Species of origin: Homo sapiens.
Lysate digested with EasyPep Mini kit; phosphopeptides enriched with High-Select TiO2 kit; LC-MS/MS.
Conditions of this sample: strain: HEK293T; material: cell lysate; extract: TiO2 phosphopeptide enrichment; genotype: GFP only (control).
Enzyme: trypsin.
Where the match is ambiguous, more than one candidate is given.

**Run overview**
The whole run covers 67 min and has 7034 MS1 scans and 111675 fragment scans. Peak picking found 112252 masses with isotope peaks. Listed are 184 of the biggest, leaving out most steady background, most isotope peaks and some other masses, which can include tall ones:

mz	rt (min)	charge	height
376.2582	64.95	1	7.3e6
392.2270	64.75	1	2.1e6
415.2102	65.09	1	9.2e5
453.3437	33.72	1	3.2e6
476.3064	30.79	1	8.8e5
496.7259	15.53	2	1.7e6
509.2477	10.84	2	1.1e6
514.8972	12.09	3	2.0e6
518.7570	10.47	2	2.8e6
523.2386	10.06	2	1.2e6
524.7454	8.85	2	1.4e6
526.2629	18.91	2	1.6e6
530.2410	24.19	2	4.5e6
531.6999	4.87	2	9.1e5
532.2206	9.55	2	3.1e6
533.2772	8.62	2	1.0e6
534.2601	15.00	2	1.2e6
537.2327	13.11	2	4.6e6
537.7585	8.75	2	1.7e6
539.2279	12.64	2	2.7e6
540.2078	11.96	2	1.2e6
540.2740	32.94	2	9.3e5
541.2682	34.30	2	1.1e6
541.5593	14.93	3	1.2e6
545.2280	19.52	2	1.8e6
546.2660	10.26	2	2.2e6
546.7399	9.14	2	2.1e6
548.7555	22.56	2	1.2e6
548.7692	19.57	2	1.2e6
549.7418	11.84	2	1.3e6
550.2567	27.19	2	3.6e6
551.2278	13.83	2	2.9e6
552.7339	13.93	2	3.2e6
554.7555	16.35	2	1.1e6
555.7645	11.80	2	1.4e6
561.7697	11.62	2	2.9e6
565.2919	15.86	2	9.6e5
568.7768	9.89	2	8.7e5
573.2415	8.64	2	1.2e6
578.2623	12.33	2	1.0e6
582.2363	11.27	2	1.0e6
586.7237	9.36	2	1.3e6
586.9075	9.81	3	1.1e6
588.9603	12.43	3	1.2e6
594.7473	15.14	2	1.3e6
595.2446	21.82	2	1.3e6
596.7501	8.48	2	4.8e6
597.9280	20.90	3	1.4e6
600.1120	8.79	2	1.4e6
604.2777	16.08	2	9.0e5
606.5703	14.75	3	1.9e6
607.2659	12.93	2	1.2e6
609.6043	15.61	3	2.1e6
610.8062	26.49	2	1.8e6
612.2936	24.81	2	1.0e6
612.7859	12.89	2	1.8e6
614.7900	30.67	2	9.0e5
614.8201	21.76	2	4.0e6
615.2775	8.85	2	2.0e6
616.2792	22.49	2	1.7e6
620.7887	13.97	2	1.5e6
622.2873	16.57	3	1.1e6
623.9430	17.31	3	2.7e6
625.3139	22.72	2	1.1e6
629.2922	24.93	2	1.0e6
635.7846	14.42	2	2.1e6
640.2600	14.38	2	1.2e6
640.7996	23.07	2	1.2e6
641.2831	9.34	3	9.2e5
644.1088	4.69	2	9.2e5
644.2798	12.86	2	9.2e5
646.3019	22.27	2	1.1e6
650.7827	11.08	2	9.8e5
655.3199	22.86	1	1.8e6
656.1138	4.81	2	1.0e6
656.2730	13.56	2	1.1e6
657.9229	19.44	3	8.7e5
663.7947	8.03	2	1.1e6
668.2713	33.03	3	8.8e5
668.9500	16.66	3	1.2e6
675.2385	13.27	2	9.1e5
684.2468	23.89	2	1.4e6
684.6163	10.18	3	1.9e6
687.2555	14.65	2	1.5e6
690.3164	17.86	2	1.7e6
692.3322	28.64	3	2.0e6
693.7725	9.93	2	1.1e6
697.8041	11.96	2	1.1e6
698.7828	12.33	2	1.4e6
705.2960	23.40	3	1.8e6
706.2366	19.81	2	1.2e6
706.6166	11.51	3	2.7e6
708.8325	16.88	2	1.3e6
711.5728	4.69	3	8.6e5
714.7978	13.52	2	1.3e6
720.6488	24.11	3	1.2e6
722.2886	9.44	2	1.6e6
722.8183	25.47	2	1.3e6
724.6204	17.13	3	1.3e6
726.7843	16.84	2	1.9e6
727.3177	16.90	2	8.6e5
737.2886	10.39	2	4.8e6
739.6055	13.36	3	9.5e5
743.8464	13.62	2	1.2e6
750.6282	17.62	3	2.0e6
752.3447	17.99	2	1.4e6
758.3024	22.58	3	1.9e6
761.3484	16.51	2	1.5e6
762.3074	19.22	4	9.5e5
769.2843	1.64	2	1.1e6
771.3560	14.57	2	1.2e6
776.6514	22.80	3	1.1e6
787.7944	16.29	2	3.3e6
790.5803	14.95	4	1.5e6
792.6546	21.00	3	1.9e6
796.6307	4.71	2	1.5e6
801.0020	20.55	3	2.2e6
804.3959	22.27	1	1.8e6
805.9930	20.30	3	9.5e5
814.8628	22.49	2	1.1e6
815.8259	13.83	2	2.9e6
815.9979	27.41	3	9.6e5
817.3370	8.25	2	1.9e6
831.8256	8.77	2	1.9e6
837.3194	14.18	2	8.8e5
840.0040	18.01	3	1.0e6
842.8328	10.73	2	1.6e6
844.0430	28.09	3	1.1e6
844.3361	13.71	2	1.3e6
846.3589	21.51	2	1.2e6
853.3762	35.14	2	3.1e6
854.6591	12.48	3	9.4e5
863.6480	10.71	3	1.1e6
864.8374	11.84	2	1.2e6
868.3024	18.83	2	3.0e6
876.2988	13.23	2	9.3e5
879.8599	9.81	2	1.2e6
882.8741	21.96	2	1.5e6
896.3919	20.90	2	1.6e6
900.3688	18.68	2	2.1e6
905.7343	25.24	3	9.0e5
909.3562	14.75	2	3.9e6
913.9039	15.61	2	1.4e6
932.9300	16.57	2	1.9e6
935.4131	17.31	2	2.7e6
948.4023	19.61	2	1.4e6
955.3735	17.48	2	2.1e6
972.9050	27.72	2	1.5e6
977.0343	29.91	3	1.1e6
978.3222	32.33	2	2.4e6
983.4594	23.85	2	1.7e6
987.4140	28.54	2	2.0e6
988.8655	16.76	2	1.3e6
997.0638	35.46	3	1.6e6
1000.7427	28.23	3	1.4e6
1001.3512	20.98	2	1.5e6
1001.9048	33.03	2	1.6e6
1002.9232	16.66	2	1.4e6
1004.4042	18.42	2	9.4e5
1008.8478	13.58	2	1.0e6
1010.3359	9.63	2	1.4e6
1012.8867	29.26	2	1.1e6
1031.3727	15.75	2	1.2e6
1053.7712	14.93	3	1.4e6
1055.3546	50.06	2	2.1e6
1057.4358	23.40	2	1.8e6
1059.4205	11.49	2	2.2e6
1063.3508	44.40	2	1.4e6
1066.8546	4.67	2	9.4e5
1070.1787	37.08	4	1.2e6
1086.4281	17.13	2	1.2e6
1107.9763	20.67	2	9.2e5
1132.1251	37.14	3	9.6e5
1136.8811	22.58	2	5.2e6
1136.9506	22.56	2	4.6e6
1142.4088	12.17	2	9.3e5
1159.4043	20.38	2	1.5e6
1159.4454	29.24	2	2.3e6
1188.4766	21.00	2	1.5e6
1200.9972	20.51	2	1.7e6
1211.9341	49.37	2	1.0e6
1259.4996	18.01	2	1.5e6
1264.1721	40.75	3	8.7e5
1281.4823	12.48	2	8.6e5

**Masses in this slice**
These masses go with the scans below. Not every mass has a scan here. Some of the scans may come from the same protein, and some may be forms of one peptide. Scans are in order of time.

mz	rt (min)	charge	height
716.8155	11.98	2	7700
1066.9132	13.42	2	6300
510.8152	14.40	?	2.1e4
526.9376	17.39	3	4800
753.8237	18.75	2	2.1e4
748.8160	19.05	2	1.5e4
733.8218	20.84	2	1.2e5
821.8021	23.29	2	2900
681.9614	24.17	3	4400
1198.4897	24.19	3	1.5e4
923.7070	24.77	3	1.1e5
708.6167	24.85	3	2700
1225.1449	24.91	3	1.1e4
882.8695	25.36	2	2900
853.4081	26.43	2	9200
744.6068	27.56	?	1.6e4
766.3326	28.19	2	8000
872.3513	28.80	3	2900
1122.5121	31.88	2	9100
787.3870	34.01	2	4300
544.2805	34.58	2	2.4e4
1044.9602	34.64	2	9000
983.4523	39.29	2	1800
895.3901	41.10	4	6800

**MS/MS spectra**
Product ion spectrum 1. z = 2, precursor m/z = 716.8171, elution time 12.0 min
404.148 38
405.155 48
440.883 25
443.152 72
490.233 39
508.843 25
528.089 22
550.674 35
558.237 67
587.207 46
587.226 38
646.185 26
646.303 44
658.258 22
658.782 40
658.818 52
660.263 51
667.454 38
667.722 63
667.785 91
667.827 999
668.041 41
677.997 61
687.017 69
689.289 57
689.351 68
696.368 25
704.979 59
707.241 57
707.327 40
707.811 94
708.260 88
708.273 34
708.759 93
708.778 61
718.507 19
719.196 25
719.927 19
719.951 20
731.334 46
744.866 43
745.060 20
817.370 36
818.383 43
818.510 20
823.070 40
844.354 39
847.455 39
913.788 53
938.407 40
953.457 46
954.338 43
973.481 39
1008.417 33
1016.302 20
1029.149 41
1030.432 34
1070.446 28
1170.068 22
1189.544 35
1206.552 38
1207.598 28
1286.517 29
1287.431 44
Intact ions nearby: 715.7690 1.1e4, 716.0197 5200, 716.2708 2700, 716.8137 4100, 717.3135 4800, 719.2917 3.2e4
Labelled peaks: y5 = 587.207, b6 = 646.303, b10 = 1070.446, b12 +SE = 1286.517, y7-H3PO4 = 689.351, y8-H3PO4 = 818.383, y12-H3PO4 = 1206.552, p-H3PO4²⁺ = 667.827, p-H2O²⁺ = 707.811
Candidates, best first:
  KAESTESIGS[+79.9663]SEK | 45%
  KAESTESIGSS[+79.9663]EK | 45%
  KAESTES[+79.9663]IGSSEK | 10%

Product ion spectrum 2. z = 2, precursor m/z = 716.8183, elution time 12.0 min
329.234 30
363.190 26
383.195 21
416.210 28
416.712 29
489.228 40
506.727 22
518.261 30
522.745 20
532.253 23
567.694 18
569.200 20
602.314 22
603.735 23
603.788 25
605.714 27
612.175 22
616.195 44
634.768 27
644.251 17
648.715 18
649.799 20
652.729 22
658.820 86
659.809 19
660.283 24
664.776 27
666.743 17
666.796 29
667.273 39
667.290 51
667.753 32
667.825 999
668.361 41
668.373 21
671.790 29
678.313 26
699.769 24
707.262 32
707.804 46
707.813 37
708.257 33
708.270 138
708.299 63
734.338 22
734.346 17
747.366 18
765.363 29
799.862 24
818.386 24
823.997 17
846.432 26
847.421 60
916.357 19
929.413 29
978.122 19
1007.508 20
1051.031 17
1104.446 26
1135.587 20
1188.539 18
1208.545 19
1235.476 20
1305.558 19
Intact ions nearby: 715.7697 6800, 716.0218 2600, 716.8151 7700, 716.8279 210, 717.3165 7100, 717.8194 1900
Labelled peaks: y3 +SEK = 363.190, y8 = 916.357, y10 +ST = 1104.446, b4 = 416.210, b8 = 846.432, y5-H3PO4 = 489.228, y5-H2O = 569.200, y6-H3PO4 = 602.314, y8-H3PO4 = 818.386, y12-H3PO4²⁺ = 603.788, y12-NH3²⁺ = 644.251, b12-H3PO4 = 1188.539, b12-H2O²⁺ = 634.768, p-H3PO4²⁺ = 667.825, p-H2O²⁺ = 707.813, p-NH3²⁺ = 708.299
Candidates, best first:
  KAESTESIGS[+79.9663]SEK | 85%
  KAESTESIGSS[+79.9663]EK | 10%

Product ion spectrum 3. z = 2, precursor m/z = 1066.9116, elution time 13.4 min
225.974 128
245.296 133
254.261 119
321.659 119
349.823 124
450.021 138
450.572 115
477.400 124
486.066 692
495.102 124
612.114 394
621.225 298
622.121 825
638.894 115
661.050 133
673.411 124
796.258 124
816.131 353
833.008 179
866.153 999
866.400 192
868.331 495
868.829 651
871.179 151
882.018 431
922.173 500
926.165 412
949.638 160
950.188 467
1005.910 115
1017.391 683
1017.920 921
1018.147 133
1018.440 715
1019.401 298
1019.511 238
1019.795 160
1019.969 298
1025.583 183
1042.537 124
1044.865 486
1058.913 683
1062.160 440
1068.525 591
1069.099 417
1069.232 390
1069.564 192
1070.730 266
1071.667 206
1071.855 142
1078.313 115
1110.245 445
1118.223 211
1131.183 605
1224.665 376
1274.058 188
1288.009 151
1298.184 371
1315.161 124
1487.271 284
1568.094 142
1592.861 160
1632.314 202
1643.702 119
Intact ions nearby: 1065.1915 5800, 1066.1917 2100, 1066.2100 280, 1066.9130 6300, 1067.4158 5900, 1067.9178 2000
Labelled peaks: no assignments
Candidates, best first: no confident match

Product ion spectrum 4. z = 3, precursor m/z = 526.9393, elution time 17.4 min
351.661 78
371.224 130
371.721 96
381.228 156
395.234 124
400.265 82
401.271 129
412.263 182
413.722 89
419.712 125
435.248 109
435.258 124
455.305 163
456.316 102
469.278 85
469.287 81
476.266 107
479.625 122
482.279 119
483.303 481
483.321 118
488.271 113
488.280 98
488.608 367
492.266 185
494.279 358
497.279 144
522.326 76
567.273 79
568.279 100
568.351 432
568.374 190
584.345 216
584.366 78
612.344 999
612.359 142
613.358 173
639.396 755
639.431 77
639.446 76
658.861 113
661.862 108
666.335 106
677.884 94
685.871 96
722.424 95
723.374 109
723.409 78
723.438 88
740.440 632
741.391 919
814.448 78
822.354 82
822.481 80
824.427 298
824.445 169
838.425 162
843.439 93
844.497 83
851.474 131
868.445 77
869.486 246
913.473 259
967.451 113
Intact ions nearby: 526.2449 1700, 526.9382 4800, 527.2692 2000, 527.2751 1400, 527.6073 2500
Labelled peaks: y3 +PRK = 400.265, y4 +S[+79.9663] = 567.273, y5 +V = 666.335, y7 +TA = 838.425, y7²⁺ = 419.712, y8 +E = 967.451, b4 = 412.263, b5 +A = 483.303, b6 +E = 612.344, b7 +E = 741.391, b9 +TA = 913.473, y4-H3PO4 = 469.287, y5-H3PO4 = 568.351, y6-H3PO4 = 639.396, y7-H3PO4 = 740.440, y8-H3PO4 = 869.486, y8-H3PO4²⁺ = 435.248, b4-NH3 = 395.234, b7-H2O = 723.374, b8-H2O = 824.427, a5 = 455.305, p-H3PO4³⁺ = 494.279
Candidates, best first:
  RLAAAEETAVS[+79.9663]PRK | 99%

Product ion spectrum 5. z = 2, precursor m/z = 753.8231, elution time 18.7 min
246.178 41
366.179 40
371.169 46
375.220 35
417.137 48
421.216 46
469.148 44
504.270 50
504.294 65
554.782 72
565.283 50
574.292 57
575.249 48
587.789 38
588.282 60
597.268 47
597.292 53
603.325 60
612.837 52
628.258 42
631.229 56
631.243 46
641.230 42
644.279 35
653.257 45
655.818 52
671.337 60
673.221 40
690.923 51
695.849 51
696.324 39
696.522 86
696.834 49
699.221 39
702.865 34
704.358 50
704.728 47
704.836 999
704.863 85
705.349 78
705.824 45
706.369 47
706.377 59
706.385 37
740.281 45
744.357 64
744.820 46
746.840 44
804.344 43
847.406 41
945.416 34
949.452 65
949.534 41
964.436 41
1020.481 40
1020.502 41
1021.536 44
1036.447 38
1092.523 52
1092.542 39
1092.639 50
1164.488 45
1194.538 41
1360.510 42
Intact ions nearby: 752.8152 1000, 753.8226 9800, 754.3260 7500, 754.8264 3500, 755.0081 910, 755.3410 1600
Labelled peaks: y2 +VK = 246.178, y3 +E = 375.220, y4 +E = 504.270, y8 = 949.452, y9 +A = 1020.481, b6 = 673.221, b11²⁺ = 631.229, b12 +V = 1360.510, y11-H2O²⁺ = 587.789, y11-NH3²⁺ = 588.282, b4-H2O = 469.148, b6-H3PO4 = 575.249, p-H3PO4²⁺ = 704.836, p-H2O²⁺ = 744.820
Candidates, best first:
  S[+79.9663]FTAADSKDEEVK | 80%
  SFT[+79.9663]AADSKDEEVK | 20%

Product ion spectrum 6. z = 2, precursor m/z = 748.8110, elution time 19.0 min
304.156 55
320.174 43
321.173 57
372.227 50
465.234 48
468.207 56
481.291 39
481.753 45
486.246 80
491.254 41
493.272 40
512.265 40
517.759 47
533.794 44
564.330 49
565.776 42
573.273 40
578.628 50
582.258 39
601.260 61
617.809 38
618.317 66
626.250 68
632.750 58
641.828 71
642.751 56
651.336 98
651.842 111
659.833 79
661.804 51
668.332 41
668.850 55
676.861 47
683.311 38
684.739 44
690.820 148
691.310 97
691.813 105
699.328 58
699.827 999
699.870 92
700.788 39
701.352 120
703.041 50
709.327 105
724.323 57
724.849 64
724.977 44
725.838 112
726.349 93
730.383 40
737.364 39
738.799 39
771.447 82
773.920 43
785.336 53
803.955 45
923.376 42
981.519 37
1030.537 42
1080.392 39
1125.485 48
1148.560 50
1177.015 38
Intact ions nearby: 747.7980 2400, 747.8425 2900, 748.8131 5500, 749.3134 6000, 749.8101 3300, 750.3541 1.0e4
Labelled peaks: y3 +PQK = 372.227, y5 +SS[+79.9663] = 626.250, y9 = 1080.392, b2 +RY = 320.174, b4-H3PO4 = 486.246, b5-H3PO4 = 573.273, p-H3PO4²⁺ = 699.827
Candidates, best first:
  RYPS[+79.9663]SISSS[+79.9663]PQK | 35%
  RYPSS[+79.9663]ISSS[+79.9663]PQK | 20%
  RYPSSIS[+79.9663]SS[+79.9663]PQK | 10%
  RYPS[+79.9663]SISS[+79.9663]SPQK | 10%
  another sequence or form | 25%

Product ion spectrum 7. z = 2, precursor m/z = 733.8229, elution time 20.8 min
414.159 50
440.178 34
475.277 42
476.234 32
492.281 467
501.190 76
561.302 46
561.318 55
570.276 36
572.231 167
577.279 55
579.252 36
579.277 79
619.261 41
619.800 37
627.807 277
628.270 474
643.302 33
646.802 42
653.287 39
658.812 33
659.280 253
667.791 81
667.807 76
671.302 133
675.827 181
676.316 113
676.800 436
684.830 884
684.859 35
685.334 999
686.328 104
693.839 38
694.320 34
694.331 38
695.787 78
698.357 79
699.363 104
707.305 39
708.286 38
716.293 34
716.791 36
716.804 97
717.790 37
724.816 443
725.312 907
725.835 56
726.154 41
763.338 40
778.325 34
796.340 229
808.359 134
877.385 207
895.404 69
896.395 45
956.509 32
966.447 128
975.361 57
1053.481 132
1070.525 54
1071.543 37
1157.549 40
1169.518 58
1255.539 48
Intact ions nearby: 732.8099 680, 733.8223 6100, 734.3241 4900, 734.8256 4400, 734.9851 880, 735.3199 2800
Labelled peaks: y4 = 492.281, y5 +S[+79.9663] = 659.280, y6 +H = 796.340, y7 +V = 895.404, y8 +A = 966.447, y9 +S = 1053.481, y11 +SD = 1255.539, y11²⁺ = 628.270, y12²⁺ +P = 676.800, b4 = 414.159, b5 +S = 501.190, b6 +A = 572.231, b7 +V = 671.302, b8 +H = 808.359, b9 +S[+79.9663] = 975.361, y5-H3PO4 = 561.302, y6-H3PO4 = 698.357, y6-H2O = 778.325, y10-H3PO4 = 1070.525, y11-H3PO4 = 1157.549, y11-H3PO4²⁺ = 579.277, y11-H2O²⁺ = 619.261, y12-H3PO4²⁺ = 627.807, y12-H2O²⁺ = 667.791, b7-H2O = 653.287, b9-H3PO4 = 877.385, a7 = 643.302, p-H3PO4²⁺ = 684.830, p-H2O²⁺ = 724.816, p-NH3²⁺ = 725.312, p-H3PO4²⁺ M+1 = 685.334
Candidates, best first:
  NPSDSAVHS[+79.9663]PFTK | 99%

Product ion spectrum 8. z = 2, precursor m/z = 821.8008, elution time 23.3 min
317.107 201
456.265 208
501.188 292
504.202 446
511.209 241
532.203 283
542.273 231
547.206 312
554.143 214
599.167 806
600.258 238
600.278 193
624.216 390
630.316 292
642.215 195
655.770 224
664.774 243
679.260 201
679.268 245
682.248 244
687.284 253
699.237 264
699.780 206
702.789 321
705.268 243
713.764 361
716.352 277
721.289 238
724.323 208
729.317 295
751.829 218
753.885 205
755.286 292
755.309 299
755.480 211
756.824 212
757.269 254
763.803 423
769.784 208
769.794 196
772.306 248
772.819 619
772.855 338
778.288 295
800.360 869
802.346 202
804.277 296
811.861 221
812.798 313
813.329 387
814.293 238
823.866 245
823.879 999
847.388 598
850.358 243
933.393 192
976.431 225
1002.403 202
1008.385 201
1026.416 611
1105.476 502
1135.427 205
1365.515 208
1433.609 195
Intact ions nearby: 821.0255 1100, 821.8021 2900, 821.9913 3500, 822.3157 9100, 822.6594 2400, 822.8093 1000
Labelled peaks: y5 = 599.167, y9²⁺ = 547.206, y12²⁺ +EGF = 713.764, y13²⁺ +S = 757.269, b6 = 679.260, y3-H3PO4 = 317.107, y5-H3PO4 = 501.188, y6-H3PO4 = 600.258, y12-H3PO4²⁺ = 664.774, b5-H2O = 532.203, b9-H2O = 1026.416, p-H3PO4²⁺ = 772.819, p-H2O²⁺ = 812.798
Candidates, best first:
  ESEGFEEHVPSDNS[+79.9663] | 65%
  ESEGFEEHVPS[+79.9663]DNS | 5%
  another sequence or form | 30%

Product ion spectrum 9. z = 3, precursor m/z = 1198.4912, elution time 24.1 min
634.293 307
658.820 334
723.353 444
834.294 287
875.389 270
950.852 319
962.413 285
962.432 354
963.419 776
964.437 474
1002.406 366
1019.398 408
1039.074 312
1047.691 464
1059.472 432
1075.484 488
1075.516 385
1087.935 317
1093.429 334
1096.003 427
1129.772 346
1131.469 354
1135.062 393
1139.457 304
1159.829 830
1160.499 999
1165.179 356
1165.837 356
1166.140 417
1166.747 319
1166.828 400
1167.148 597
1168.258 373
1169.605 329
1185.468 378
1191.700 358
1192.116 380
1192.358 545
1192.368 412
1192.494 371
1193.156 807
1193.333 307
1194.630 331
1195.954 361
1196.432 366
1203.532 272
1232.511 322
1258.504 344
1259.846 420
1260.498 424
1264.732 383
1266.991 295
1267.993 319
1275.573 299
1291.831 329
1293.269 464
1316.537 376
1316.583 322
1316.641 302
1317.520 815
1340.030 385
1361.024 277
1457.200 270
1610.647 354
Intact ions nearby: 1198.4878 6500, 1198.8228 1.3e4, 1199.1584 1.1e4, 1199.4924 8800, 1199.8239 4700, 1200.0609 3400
Labelled peaks: y7 = 875.389, y8 +S = 962.413, y9 +I = 1075.516, y11 +IQ = 1316.641, y11²⁺ = 658.820, y12²⁺ +E = 723.353, y21²⁺ = 1232.511, y23²⁺ +SQ = 1340.030, b9 = 1002.406, b21²⁺ = 1195.954, b23²⁺ +QI = 1316.537, b17-H2O²⁺ = 950.852, p-H3PO4³⁺ = 1165.837, p-H2O³⁺ = 1192.494
Candidates, best first:
  KGNENQDESQTS[+79.9663]ASSC[+57.0215]DETEIQISNQEEAER | 20%
  KGNENQDESQTSAS[+79.9663]SC[+57.0215]DETEIQISNQEEAER | 20%
  KGNENQDESQTSASS[+79.9663]C[+57.0215]DETEIQISNQEEAER | 15%
  KGNENQDES[+79.9663]QTSASSC[+57.0215]DETEIQISNQEEAER | 10%
  another sequence or form | 35%

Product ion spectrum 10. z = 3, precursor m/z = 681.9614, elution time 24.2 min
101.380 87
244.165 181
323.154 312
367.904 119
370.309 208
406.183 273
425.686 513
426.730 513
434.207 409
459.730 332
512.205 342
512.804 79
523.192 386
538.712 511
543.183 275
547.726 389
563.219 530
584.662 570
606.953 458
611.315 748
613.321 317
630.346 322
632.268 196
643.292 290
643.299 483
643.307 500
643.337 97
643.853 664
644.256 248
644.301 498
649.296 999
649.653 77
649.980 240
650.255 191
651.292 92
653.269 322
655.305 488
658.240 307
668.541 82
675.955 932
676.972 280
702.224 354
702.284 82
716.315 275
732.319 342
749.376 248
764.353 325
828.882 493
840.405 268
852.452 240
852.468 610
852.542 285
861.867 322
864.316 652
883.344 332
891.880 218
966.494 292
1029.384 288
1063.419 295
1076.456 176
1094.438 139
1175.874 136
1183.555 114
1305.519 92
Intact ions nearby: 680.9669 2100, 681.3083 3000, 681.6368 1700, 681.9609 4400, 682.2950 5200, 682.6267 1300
Labelled peaks: y2 +PK = 244.165, y5 +ETH = 611.315, y7 +LQ = 852.452, y7²⁺ = 426.730, y10²⁺ +S[+79.9663]DE = 632.268, y12²⁺ +SL = 732.319, b11 = 1305.519, y15-H3PO4²⁺ = 840.405, b5-H2O = 563.219, b6-H2O = 650.255, b8-H3PO4²⁺ = 425.686, b9-H2O²⁺ = 523.192, b10-H3PO4 = 1094.438, b10-H3PO4²⁺ = 547.726, b11-H2O²⁺ = 644.256, p-H3PO4³⁺ = 649.296, p-H2O³⁺ = 675.955
Candidates, best first:
  EHGQESLS[+79.9663]DELQETHPK | 55%
  EHGQES[+79.9663]LSDELQETHPK | 40%

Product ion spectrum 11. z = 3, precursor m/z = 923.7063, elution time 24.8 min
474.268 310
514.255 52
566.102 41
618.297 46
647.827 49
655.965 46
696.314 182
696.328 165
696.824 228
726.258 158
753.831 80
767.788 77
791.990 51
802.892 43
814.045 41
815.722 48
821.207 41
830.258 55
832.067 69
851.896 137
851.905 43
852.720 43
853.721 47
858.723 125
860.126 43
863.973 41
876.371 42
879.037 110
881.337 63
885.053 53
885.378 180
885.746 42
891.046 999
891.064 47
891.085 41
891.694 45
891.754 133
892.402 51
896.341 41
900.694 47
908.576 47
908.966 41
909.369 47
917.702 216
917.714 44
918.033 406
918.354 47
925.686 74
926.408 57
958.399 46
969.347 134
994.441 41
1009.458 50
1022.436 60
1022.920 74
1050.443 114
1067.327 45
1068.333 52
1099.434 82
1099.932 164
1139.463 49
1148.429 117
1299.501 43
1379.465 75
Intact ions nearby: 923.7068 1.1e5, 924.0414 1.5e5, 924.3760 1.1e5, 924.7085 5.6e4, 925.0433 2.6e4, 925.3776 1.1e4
Labelled peaks: y4 = 474.268, y12²⁺ = 696.314, y13²⁺ +D = 753.831, y15²⁺ +PV = 851.896, y18²⁺ +SSS[+79.9663] = 1022.436, b5 = 726.258, b8 +SSS[+79.9663] = 1067.327, b12²⁺ = 767.788, b19²⁺ = 1148.429, y15-H3PO4²⁺ = 802.892, b8-H3PO4 = 969.347, b19-H3PO4²⁺ = 1099.434, p-H3PO4³⁺ = 891.046, p-H2O³⁺ = 917.702, p-NH3³⁺ = 918.033, b8 M+1 = 1068.333, b19-H3PO4²⁺ M+1 = 1099.932
Candidates, best first:
  TRS[+79.9663]WDSSS[+79.9663]PVDRPEPEAAS[+79.9663]PTTR | 50%
  T[+79.9663]RSWDSSS[+79.9663]PVDRPEPEAAS[+79.9663]PTTR | 10%
  TRS[+79.9663]WDS[+79.9663]SSPVDRPEPEAAS[+79.9663]PTTR | 5%
  another sequence or form | 35%

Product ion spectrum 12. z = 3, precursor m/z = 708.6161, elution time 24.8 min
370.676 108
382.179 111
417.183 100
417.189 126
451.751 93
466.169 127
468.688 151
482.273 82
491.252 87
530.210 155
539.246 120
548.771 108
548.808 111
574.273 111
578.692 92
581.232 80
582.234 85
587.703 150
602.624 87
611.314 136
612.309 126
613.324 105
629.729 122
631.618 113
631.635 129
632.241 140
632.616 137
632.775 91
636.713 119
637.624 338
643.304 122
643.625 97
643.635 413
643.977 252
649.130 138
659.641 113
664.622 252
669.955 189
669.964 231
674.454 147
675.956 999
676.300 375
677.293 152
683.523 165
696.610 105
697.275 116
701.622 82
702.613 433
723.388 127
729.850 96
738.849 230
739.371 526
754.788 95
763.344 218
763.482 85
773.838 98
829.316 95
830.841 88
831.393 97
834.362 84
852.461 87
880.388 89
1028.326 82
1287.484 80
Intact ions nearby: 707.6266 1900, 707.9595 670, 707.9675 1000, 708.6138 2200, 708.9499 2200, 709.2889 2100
Labelled peaks: y4 = 482.273, y5 +E = 611.314, y6 +Q = 739.371, y7 +L = 852.461, y8²⁺ +E = 491.252, y9²⁺ +D = 548.771, b5 = 581.232, b8 +S[+79.9663]LS[+79.9663] = 1028.326, y15-H3PO4²⁺ = 880.388, b7-H3PO4 = 763.344, b7-H3PO4²⁺ = 382.179, b10-H3PO4²⁺ = 587.703, b11-H3PO4 = 1287.484, p-H3PO4³⁺ = 675.956, p-H2O³⁺ = 702.613
Candidates, best first:
  EHGQES[+79.9663]LS[+79.9663]DELQETHPK | 99%

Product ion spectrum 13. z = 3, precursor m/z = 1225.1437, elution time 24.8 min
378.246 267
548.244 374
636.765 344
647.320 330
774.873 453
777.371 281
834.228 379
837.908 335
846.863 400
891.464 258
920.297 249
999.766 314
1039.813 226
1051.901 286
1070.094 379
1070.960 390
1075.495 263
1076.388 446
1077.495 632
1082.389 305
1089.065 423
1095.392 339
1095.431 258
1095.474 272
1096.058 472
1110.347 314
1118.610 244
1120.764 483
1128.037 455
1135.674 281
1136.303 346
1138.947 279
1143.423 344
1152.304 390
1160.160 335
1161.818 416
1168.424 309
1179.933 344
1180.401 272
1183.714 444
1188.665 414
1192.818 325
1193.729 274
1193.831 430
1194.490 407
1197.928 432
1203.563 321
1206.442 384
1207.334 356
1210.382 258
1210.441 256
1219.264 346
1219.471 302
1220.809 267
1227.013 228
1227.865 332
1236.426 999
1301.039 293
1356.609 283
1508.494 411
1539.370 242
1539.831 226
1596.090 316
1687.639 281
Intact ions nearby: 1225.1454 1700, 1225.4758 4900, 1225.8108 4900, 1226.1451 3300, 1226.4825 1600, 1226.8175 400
Labelled peaks: y9 = 1075.495, y10 +Q = 1203.563, y28²⁺ = 1687.639, b9 = 1082.389, b10 +Q = 1210.441, p-NH3³⁺ = 1219.471
Candidates, best first:
  KGNENQDES[+79.9663]QTSASSC[+57.0215]DET[+79.9663]EIQISNQEEAER | 15%
  KGNENQDES[+79.9663]QTSAS[+79.9663]SC[+57.0215]DETEIQISNQEEAER | 10%
  KGNENQDES[+79.9663]QTSASS[+79.9663]C[+57.0215]DETEIQISNQEEAER | 10%
  KGNENQDES[+79.9663]QTS[+79.9663]ASSC[+57.0215]DETEIQISNQEEAER | 10%
  another sequence or form | 55%

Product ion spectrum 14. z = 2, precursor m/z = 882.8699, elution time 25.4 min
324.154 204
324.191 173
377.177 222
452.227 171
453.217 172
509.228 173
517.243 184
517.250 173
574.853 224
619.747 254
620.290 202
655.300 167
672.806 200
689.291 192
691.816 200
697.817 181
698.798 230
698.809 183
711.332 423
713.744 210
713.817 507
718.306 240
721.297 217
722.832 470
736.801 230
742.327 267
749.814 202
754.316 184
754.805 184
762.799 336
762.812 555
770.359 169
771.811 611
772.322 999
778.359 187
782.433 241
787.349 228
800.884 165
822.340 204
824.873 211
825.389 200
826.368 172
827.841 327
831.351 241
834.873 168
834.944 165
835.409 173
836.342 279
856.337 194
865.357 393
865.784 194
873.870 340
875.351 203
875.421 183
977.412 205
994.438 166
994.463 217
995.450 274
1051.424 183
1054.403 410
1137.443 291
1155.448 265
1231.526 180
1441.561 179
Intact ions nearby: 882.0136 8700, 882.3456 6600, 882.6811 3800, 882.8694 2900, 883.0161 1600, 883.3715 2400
Labelled peaks: y3 +TFG = 324.154, y5 +GQ = 509.228, y7 +TT = 711.332, y10 +PDA = 994.438, b5 = 517.250, b10 = 1054.403, b11 +T = 1155.448, b14 +TGQ = 1441.561, b14²⁺ = 721.297, b15²⁺ +T = 771.811, y10-NH3 = 977.412, b8-H3PO4 = 770.359, b11-H2O = 1137.443, b12-H2O²⁺ = 619.747, b15-H3PO4²⁺ = 722.832, b15-H2O²⁺ = 762.812, b16-H2O²⁺ = 836.342, p-H2O²⁺ = 873.870, internal-QTF = 377.177
Candidates, best first:
  RAGMTSS[+79.9663]PDATTGQTFG | 80%
  RAGMTS[+79.9663]SPDATTGQTFG | 15%

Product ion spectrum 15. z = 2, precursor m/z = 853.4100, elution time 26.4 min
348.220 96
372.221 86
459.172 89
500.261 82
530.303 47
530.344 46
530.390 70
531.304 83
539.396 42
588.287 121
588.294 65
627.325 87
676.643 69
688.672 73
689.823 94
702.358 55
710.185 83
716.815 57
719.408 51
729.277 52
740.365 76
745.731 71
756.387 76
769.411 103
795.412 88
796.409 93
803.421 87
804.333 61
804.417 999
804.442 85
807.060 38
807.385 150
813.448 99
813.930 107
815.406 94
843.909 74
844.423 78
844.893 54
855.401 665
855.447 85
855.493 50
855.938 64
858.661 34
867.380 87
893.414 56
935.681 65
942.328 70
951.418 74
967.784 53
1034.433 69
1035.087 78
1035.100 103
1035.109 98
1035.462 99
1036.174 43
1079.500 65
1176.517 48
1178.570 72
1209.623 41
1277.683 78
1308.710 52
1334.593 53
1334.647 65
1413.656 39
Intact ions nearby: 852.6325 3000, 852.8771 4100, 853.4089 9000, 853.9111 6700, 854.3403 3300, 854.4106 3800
Labelled peaks: y3 +PQK = 372.221, y5 +GT = 530.303, y7 +PE = 756.387, y9 +RS[+79.9663] = 1079.500, y10 +V = 1178.570, b6 = 627.325, b10 = 1176.517, b12 +GT = 1334.593, b13-H2O = 1413.656, p-H3PO4²⁺ = 804.417, p-NH3²⁺ = 844.893
Candidates, best first:
  NWGAVVRS[+79.9663]PEGTPQK | 90%

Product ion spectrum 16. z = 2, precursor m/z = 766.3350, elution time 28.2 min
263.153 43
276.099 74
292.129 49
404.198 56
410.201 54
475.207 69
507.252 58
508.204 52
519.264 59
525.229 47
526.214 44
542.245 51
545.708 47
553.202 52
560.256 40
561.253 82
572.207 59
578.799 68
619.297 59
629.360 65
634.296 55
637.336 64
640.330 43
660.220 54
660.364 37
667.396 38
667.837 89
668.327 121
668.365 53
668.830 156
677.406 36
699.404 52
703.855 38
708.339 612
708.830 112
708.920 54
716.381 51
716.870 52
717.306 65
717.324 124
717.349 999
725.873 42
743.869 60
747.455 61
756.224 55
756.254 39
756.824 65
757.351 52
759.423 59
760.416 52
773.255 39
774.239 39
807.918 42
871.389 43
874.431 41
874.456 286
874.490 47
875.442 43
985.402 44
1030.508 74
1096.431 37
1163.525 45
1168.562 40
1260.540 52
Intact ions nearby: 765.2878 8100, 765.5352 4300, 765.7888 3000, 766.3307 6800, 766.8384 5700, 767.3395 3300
Labelled peaks: y3 +PC[+57.0215]K = 404.198, y6 +DSS[+79.9663] = 773.255, y8 +LV = 985.402, b6 = 759.423, b7 +D = 874.431, y5-H3PO4 = 560.256, y6-NH3 = 756.224, y9-H2O = 1096.431, y10-H3PO4 = 1163.525, b9-H3PO4 = 1030.508, p-H3PO4²⁺ = 717.349, b7 M+1 = 875.442
Candidates, best first:
  RNFELVDSS[+79.9663]PC[+57.0215]K | 50%
  RNFELVDS[+79.9663]SPC[+57.0215]K | 40%

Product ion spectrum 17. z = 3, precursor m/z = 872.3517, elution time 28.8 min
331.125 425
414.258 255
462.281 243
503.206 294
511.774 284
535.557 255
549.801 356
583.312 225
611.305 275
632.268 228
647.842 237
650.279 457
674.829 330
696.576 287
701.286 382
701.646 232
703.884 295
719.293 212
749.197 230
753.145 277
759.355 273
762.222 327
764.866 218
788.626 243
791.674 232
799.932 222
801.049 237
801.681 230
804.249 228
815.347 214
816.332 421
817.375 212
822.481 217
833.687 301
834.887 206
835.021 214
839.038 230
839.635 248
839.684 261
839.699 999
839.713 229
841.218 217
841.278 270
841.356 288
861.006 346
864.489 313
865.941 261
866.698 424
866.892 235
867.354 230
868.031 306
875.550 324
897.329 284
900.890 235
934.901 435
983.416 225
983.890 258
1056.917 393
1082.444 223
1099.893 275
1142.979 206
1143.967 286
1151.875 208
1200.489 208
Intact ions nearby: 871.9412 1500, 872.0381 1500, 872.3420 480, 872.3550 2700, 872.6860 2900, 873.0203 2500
Labelled peaks: no assignments
Candidates, best first: unidentified

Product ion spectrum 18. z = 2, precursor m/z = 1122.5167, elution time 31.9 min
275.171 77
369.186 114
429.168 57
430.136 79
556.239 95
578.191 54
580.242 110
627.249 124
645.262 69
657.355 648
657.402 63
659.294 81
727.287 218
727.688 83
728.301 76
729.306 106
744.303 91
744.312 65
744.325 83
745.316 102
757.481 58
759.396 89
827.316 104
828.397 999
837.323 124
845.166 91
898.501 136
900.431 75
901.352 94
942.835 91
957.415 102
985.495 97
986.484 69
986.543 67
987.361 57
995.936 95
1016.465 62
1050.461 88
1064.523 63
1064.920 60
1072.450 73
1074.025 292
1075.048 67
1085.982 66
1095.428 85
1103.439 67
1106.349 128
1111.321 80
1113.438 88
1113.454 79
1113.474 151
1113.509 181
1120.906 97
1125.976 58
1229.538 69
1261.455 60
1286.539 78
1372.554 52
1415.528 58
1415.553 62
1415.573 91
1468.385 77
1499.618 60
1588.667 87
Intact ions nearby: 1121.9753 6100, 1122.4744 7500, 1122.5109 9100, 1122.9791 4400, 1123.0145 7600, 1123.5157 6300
Labelled peaks: y3 +AGK = 275.171, y7 = 657.355, y10 +GLA = 898.501, b9 = 745.316, b9-H2O = 727.287, b16-NH3 = 1499.618, p-H2O²⁺ = 1113.509
Candidates, best first:
  SQGGGDGVSPT[+79.9663]PPEGLAPGVEAGK | 35%
  SQGGGDGVS[+79.9663]PTPPEGLAPGVEAGK | 15%
  S[+79.9663]QGGGDGVSPTPPEGLAPGVEAGK | 10%
  another sequence or form | 40%

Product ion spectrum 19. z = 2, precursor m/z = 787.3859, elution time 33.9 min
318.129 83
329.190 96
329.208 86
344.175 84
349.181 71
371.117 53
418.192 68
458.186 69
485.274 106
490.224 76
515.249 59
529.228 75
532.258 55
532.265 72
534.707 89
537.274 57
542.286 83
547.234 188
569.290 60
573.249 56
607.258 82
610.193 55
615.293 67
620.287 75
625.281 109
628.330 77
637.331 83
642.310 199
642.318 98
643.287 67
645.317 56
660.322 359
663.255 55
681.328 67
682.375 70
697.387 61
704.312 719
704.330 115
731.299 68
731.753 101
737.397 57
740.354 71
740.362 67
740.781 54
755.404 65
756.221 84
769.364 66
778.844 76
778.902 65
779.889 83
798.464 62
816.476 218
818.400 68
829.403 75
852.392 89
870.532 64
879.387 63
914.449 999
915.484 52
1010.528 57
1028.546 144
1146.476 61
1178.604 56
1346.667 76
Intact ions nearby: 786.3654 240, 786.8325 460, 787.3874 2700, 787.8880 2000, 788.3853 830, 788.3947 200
Labelled peaks: y5 = 607.258, y6 +P = 704.312, y8 +PL = 914.449, b4 = 418.192, b5 +E = 547.234, b6 +I = 660.322, y8-H3PO4 = 816.476, b5-H2O = 529.228, b6-H2O = 642.310, b6-NH3 = 643.287, internal-STE = 318.129
Candidates, best first:
  TQSTEIPLPPAS[+79.9663]PR | 90%

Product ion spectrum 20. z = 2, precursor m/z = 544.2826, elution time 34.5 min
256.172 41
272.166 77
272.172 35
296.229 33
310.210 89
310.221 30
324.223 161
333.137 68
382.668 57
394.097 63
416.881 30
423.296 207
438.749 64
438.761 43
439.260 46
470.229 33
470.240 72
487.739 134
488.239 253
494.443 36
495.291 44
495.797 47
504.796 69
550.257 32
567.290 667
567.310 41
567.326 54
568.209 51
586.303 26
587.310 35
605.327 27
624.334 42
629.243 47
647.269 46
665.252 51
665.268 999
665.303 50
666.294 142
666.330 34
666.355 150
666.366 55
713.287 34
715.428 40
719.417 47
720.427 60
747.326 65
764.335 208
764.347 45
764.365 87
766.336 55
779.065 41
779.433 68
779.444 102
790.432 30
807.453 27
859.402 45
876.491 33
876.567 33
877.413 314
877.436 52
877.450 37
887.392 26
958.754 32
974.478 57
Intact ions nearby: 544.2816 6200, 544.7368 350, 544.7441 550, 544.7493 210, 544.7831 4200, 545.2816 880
Labelled peaks: y2 +PR = 272.172, y4 +ES[+79.9663] = 568.209, y5 +P = 665.268, y5²⁺ = 333.137, y6 +V = 764.335, y6²⁺ = 382.668, y7 +L = 877.413, y8 +P = 974.478, y8²⁺ = 487.739, b3 +LPL = 324.223, b4 +V = 423.296, y4-H3PO4 = 470.240, y5-H3PO4 = 567.290, y6-H3PO4 = 666.355, y7-H3PO4 = 779.444, y7-H2O = 859.402, y8-H3PO4 = 876.491, y8-H3PO4²⁺ = 438.749, a3 = 296.229, p-H3PO4²⁺ = 495.291, internal-PLV = 310.210, p-H3PO4²⁺ M+1 = 495.797
Candidates, best first:
  LPLVPES[+79.9663]PR | 99%

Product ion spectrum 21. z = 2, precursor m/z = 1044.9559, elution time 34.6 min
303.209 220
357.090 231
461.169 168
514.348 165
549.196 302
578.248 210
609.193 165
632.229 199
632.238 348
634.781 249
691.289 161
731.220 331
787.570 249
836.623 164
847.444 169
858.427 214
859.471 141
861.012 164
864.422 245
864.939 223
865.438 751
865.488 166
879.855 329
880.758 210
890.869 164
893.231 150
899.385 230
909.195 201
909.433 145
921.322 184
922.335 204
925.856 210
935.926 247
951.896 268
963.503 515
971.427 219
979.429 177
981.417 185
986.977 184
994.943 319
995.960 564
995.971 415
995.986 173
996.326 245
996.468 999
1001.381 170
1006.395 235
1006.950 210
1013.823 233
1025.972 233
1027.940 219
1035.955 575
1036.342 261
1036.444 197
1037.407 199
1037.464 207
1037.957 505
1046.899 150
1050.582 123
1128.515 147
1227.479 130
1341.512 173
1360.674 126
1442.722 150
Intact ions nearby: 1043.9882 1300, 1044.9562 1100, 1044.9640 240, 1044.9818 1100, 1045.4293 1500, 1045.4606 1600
Labelled peaks: y2 +RK = 303.209, y7 = 864.422, y8 +V = 963.503, y17²⁺ = 935.926, b6 = 549.196, y13-H3PO4 = 1442.722, y16-H3PO4²⁺ = 858.427, b7-H3PO4 = 632.238, b10-H3PO4 = 899.385, p-H3PO4²⁺ = 995.971, p-H2O²⁺ = 1035.955, p-NH3²⁺ = 1036.444
Candidates, best first:
  SMGTGDT[+79.9663]PGLEVPSS[+79.9663]PLRK | 50%
  SMGTGDT[+79.9663]PGLEVPS[+79.9663]SPLRK | 35%
  another sequence or form | 15%

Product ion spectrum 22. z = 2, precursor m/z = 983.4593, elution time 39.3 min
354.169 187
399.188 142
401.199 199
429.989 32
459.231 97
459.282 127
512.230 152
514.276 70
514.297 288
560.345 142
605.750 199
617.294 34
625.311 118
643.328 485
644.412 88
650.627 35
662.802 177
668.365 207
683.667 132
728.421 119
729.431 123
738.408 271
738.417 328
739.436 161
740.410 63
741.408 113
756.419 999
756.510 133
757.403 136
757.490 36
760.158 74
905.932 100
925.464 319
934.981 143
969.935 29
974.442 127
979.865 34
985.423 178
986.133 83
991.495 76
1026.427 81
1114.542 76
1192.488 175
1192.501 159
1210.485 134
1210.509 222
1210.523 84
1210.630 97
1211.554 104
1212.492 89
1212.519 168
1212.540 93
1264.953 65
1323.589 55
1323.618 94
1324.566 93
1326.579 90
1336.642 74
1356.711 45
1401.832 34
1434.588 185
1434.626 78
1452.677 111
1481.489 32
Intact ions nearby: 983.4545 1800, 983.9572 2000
Labelled peaks: y10 = 1026.427, y12 +PS = 1210.509, y12²⁺ = 605.750, y13 +L = 1323.589, b4 = 401.199, b5 +L = 514.297, b6 +E = 643.328, b7 +L = 756.419, y12-H2O = 1192.488, y14-H2O = 1434.626, b6-H2O = 625.311, b7-H2O = 738.408, a7 = 728.421, p-H2O²⁺ = 974.442
Candidates, best first:
  ASLELELPSSPDSTGGT[+79.9663]PK | 40%
  ASLELELPSS[+79.9663]PDSTGGTPK | 20%
  ASLELELPSSPDS[+79.9663]TGGTPK | 20%
  ASLELELPSSPDST[+79.9663]GGTPK | 10%

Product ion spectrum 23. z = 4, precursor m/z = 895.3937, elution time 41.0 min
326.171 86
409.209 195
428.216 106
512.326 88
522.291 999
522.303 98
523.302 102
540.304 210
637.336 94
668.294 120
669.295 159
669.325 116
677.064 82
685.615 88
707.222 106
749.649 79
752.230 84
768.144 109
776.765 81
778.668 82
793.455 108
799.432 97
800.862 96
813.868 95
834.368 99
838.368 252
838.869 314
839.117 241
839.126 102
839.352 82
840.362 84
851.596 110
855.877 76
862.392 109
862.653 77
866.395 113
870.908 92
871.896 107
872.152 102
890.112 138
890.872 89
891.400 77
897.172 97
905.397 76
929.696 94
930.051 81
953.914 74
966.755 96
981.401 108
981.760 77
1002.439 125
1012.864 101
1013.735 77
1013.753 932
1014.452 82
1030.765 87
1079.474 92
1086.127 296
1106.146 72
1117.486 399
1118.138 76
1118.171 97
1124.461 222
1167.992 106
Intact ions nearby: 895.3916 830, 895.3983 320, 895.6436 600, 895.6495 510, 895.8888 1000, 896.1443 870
Labelled peaks: y14²⁺ = 839.352, y17³⁺ +PPM = 668.294, y19³⁺ +DE = 749.649, y20³⁺ +S = 778.668, y26³⁺ = 981.401, y27³⁺ +P = 1013.753, y30³⁺ +PTI = 1117.486, y30⁴⁺ = 838.368, b3 +DLP = 326.171, b5 +TI = 540.304, b8 +PGV = 793.455, b4-H2O = 409.209, b5-H2O = 522.291, p-H3PO4⁴⁺ = 870.908
Candidates, best first:
  DLPTIPGVTS[+79.9663]PSSDEPPMEASQSHLRNS[+79.9663]PEDK | 40%
  DLPTIPGVTSPS[+79.9663]SDEPPMEASQSHLRNS[+79.9663]PEDK | 5%
  DLPTIPGVTSPSS[+79.9663]DEPPMEASQSHLRNS[+79.9663]PEDK | 5%
  DLPTIPGVTSPSSDEPPMEAS[+79.9663]QSHLRNS[+79.9663]PEDK | 5%
  another sequence or form | 45%

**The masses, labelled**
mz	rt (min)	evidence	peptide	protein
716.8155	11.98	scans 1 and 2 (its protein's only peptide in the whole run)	KAESTESIGS[+79.9663]SEK (site uncertain)	UPF3B (rests on one peptide)
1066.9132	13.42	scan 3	unknown	-
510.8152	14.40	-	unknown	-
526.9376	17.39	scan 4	RLAAAEETAVS[+79.9663]PRK	PAXX
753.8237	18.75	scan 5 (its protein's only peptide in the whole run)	S[+79.9663]FTAADSKDEEVK (site uncertain)	SLC66A2 (rests on one peptide)
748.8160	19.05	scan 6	RYPS[+79.9663]SISSS[+79.9663]PQK (only a guess)	UBAP2L, if the peptide is right
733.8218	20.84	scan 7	NPSDSAVHS[+79.9663]PFTK	UBAP2L
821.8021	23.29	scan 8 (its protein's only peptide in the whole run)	ESEGFEEHVPSDNS[+79.9663] (uncertain)	YPEL5, if the peptide is right (rests on one peptide)
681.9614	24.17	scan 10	EHGQESLS[+79.9663]DELQETHPK (site uncertain)	ZNF691
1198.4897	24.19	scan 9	KGNENQDESQTS[+79.9663]ASSC[+57.0215]DETEIQISNQEEAER (only a guess)	NUSAP1, if the peptide is right
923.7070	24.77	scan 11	TRS[+79.9663]WDSSS[+79.9663]PVDRPEPEAAS[+79.9663]PTTR (uncertain)	ZC3HC1, if the peptide is right
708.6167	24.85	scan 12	EHGQES[+79.9663]LS[+79.9663]DELQETHPK	ZNF691
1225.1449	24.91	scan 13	KGNENQDES[+79.9663]QTSASSC[+57.0215]DET[+79.9663]EIQISNQEEAER (only a guess)	NUSAP1, if the peptide is right
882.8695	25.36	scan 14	RAGMTSS[+79.9663]PDATTGQTFG (site uncertain)	ZNF148
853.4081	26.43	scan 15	NWGAVVRS[+79.9663]PEGTPQK	ZC3HC1
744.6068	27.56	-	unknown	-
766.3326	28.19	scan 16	RNFELVDSS[+79.9663]PC[+57.0215]K (site uncertain)	MASTL
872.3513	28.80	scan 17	unknown	-
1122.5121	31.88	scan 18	SQGGGDGVSPT[+79.9663]PPEGLAPGVEAGK (only a guess)	ABR, if the peptide is right
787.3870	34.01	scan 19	TQSTEIPLPPAS[+79.9663]PR	WNK3
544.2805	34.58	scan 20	LPLVPES[+79.9663]PR	ZC3HC1
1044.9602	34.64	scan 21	SMGTGDT[+79.9663]PGLEVPSS[+79.9663]PLRK (site uncertain)	ZC3HC1
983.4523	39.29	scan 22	ASLELELPSSPDSTGGT[+79.9663]PK (site uncertain)	TSHZ3
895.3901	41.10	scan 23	DLPTIPGVTS[+79.9663]PSSDEPPMEASQSHLRNS[+79.9663]PEDK (only a guess)	EIF4EBP1, if the peptide is right

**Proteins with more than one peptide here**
- Scans 15, 20 and 21: 3 peptides of Zinc finger C3HC-type protein 1 (ZC3HC1, Q86WB0). These scans cover residues 17-31, 315-323 and 381-399 of its 502 residues. Scan 11 may belong here too.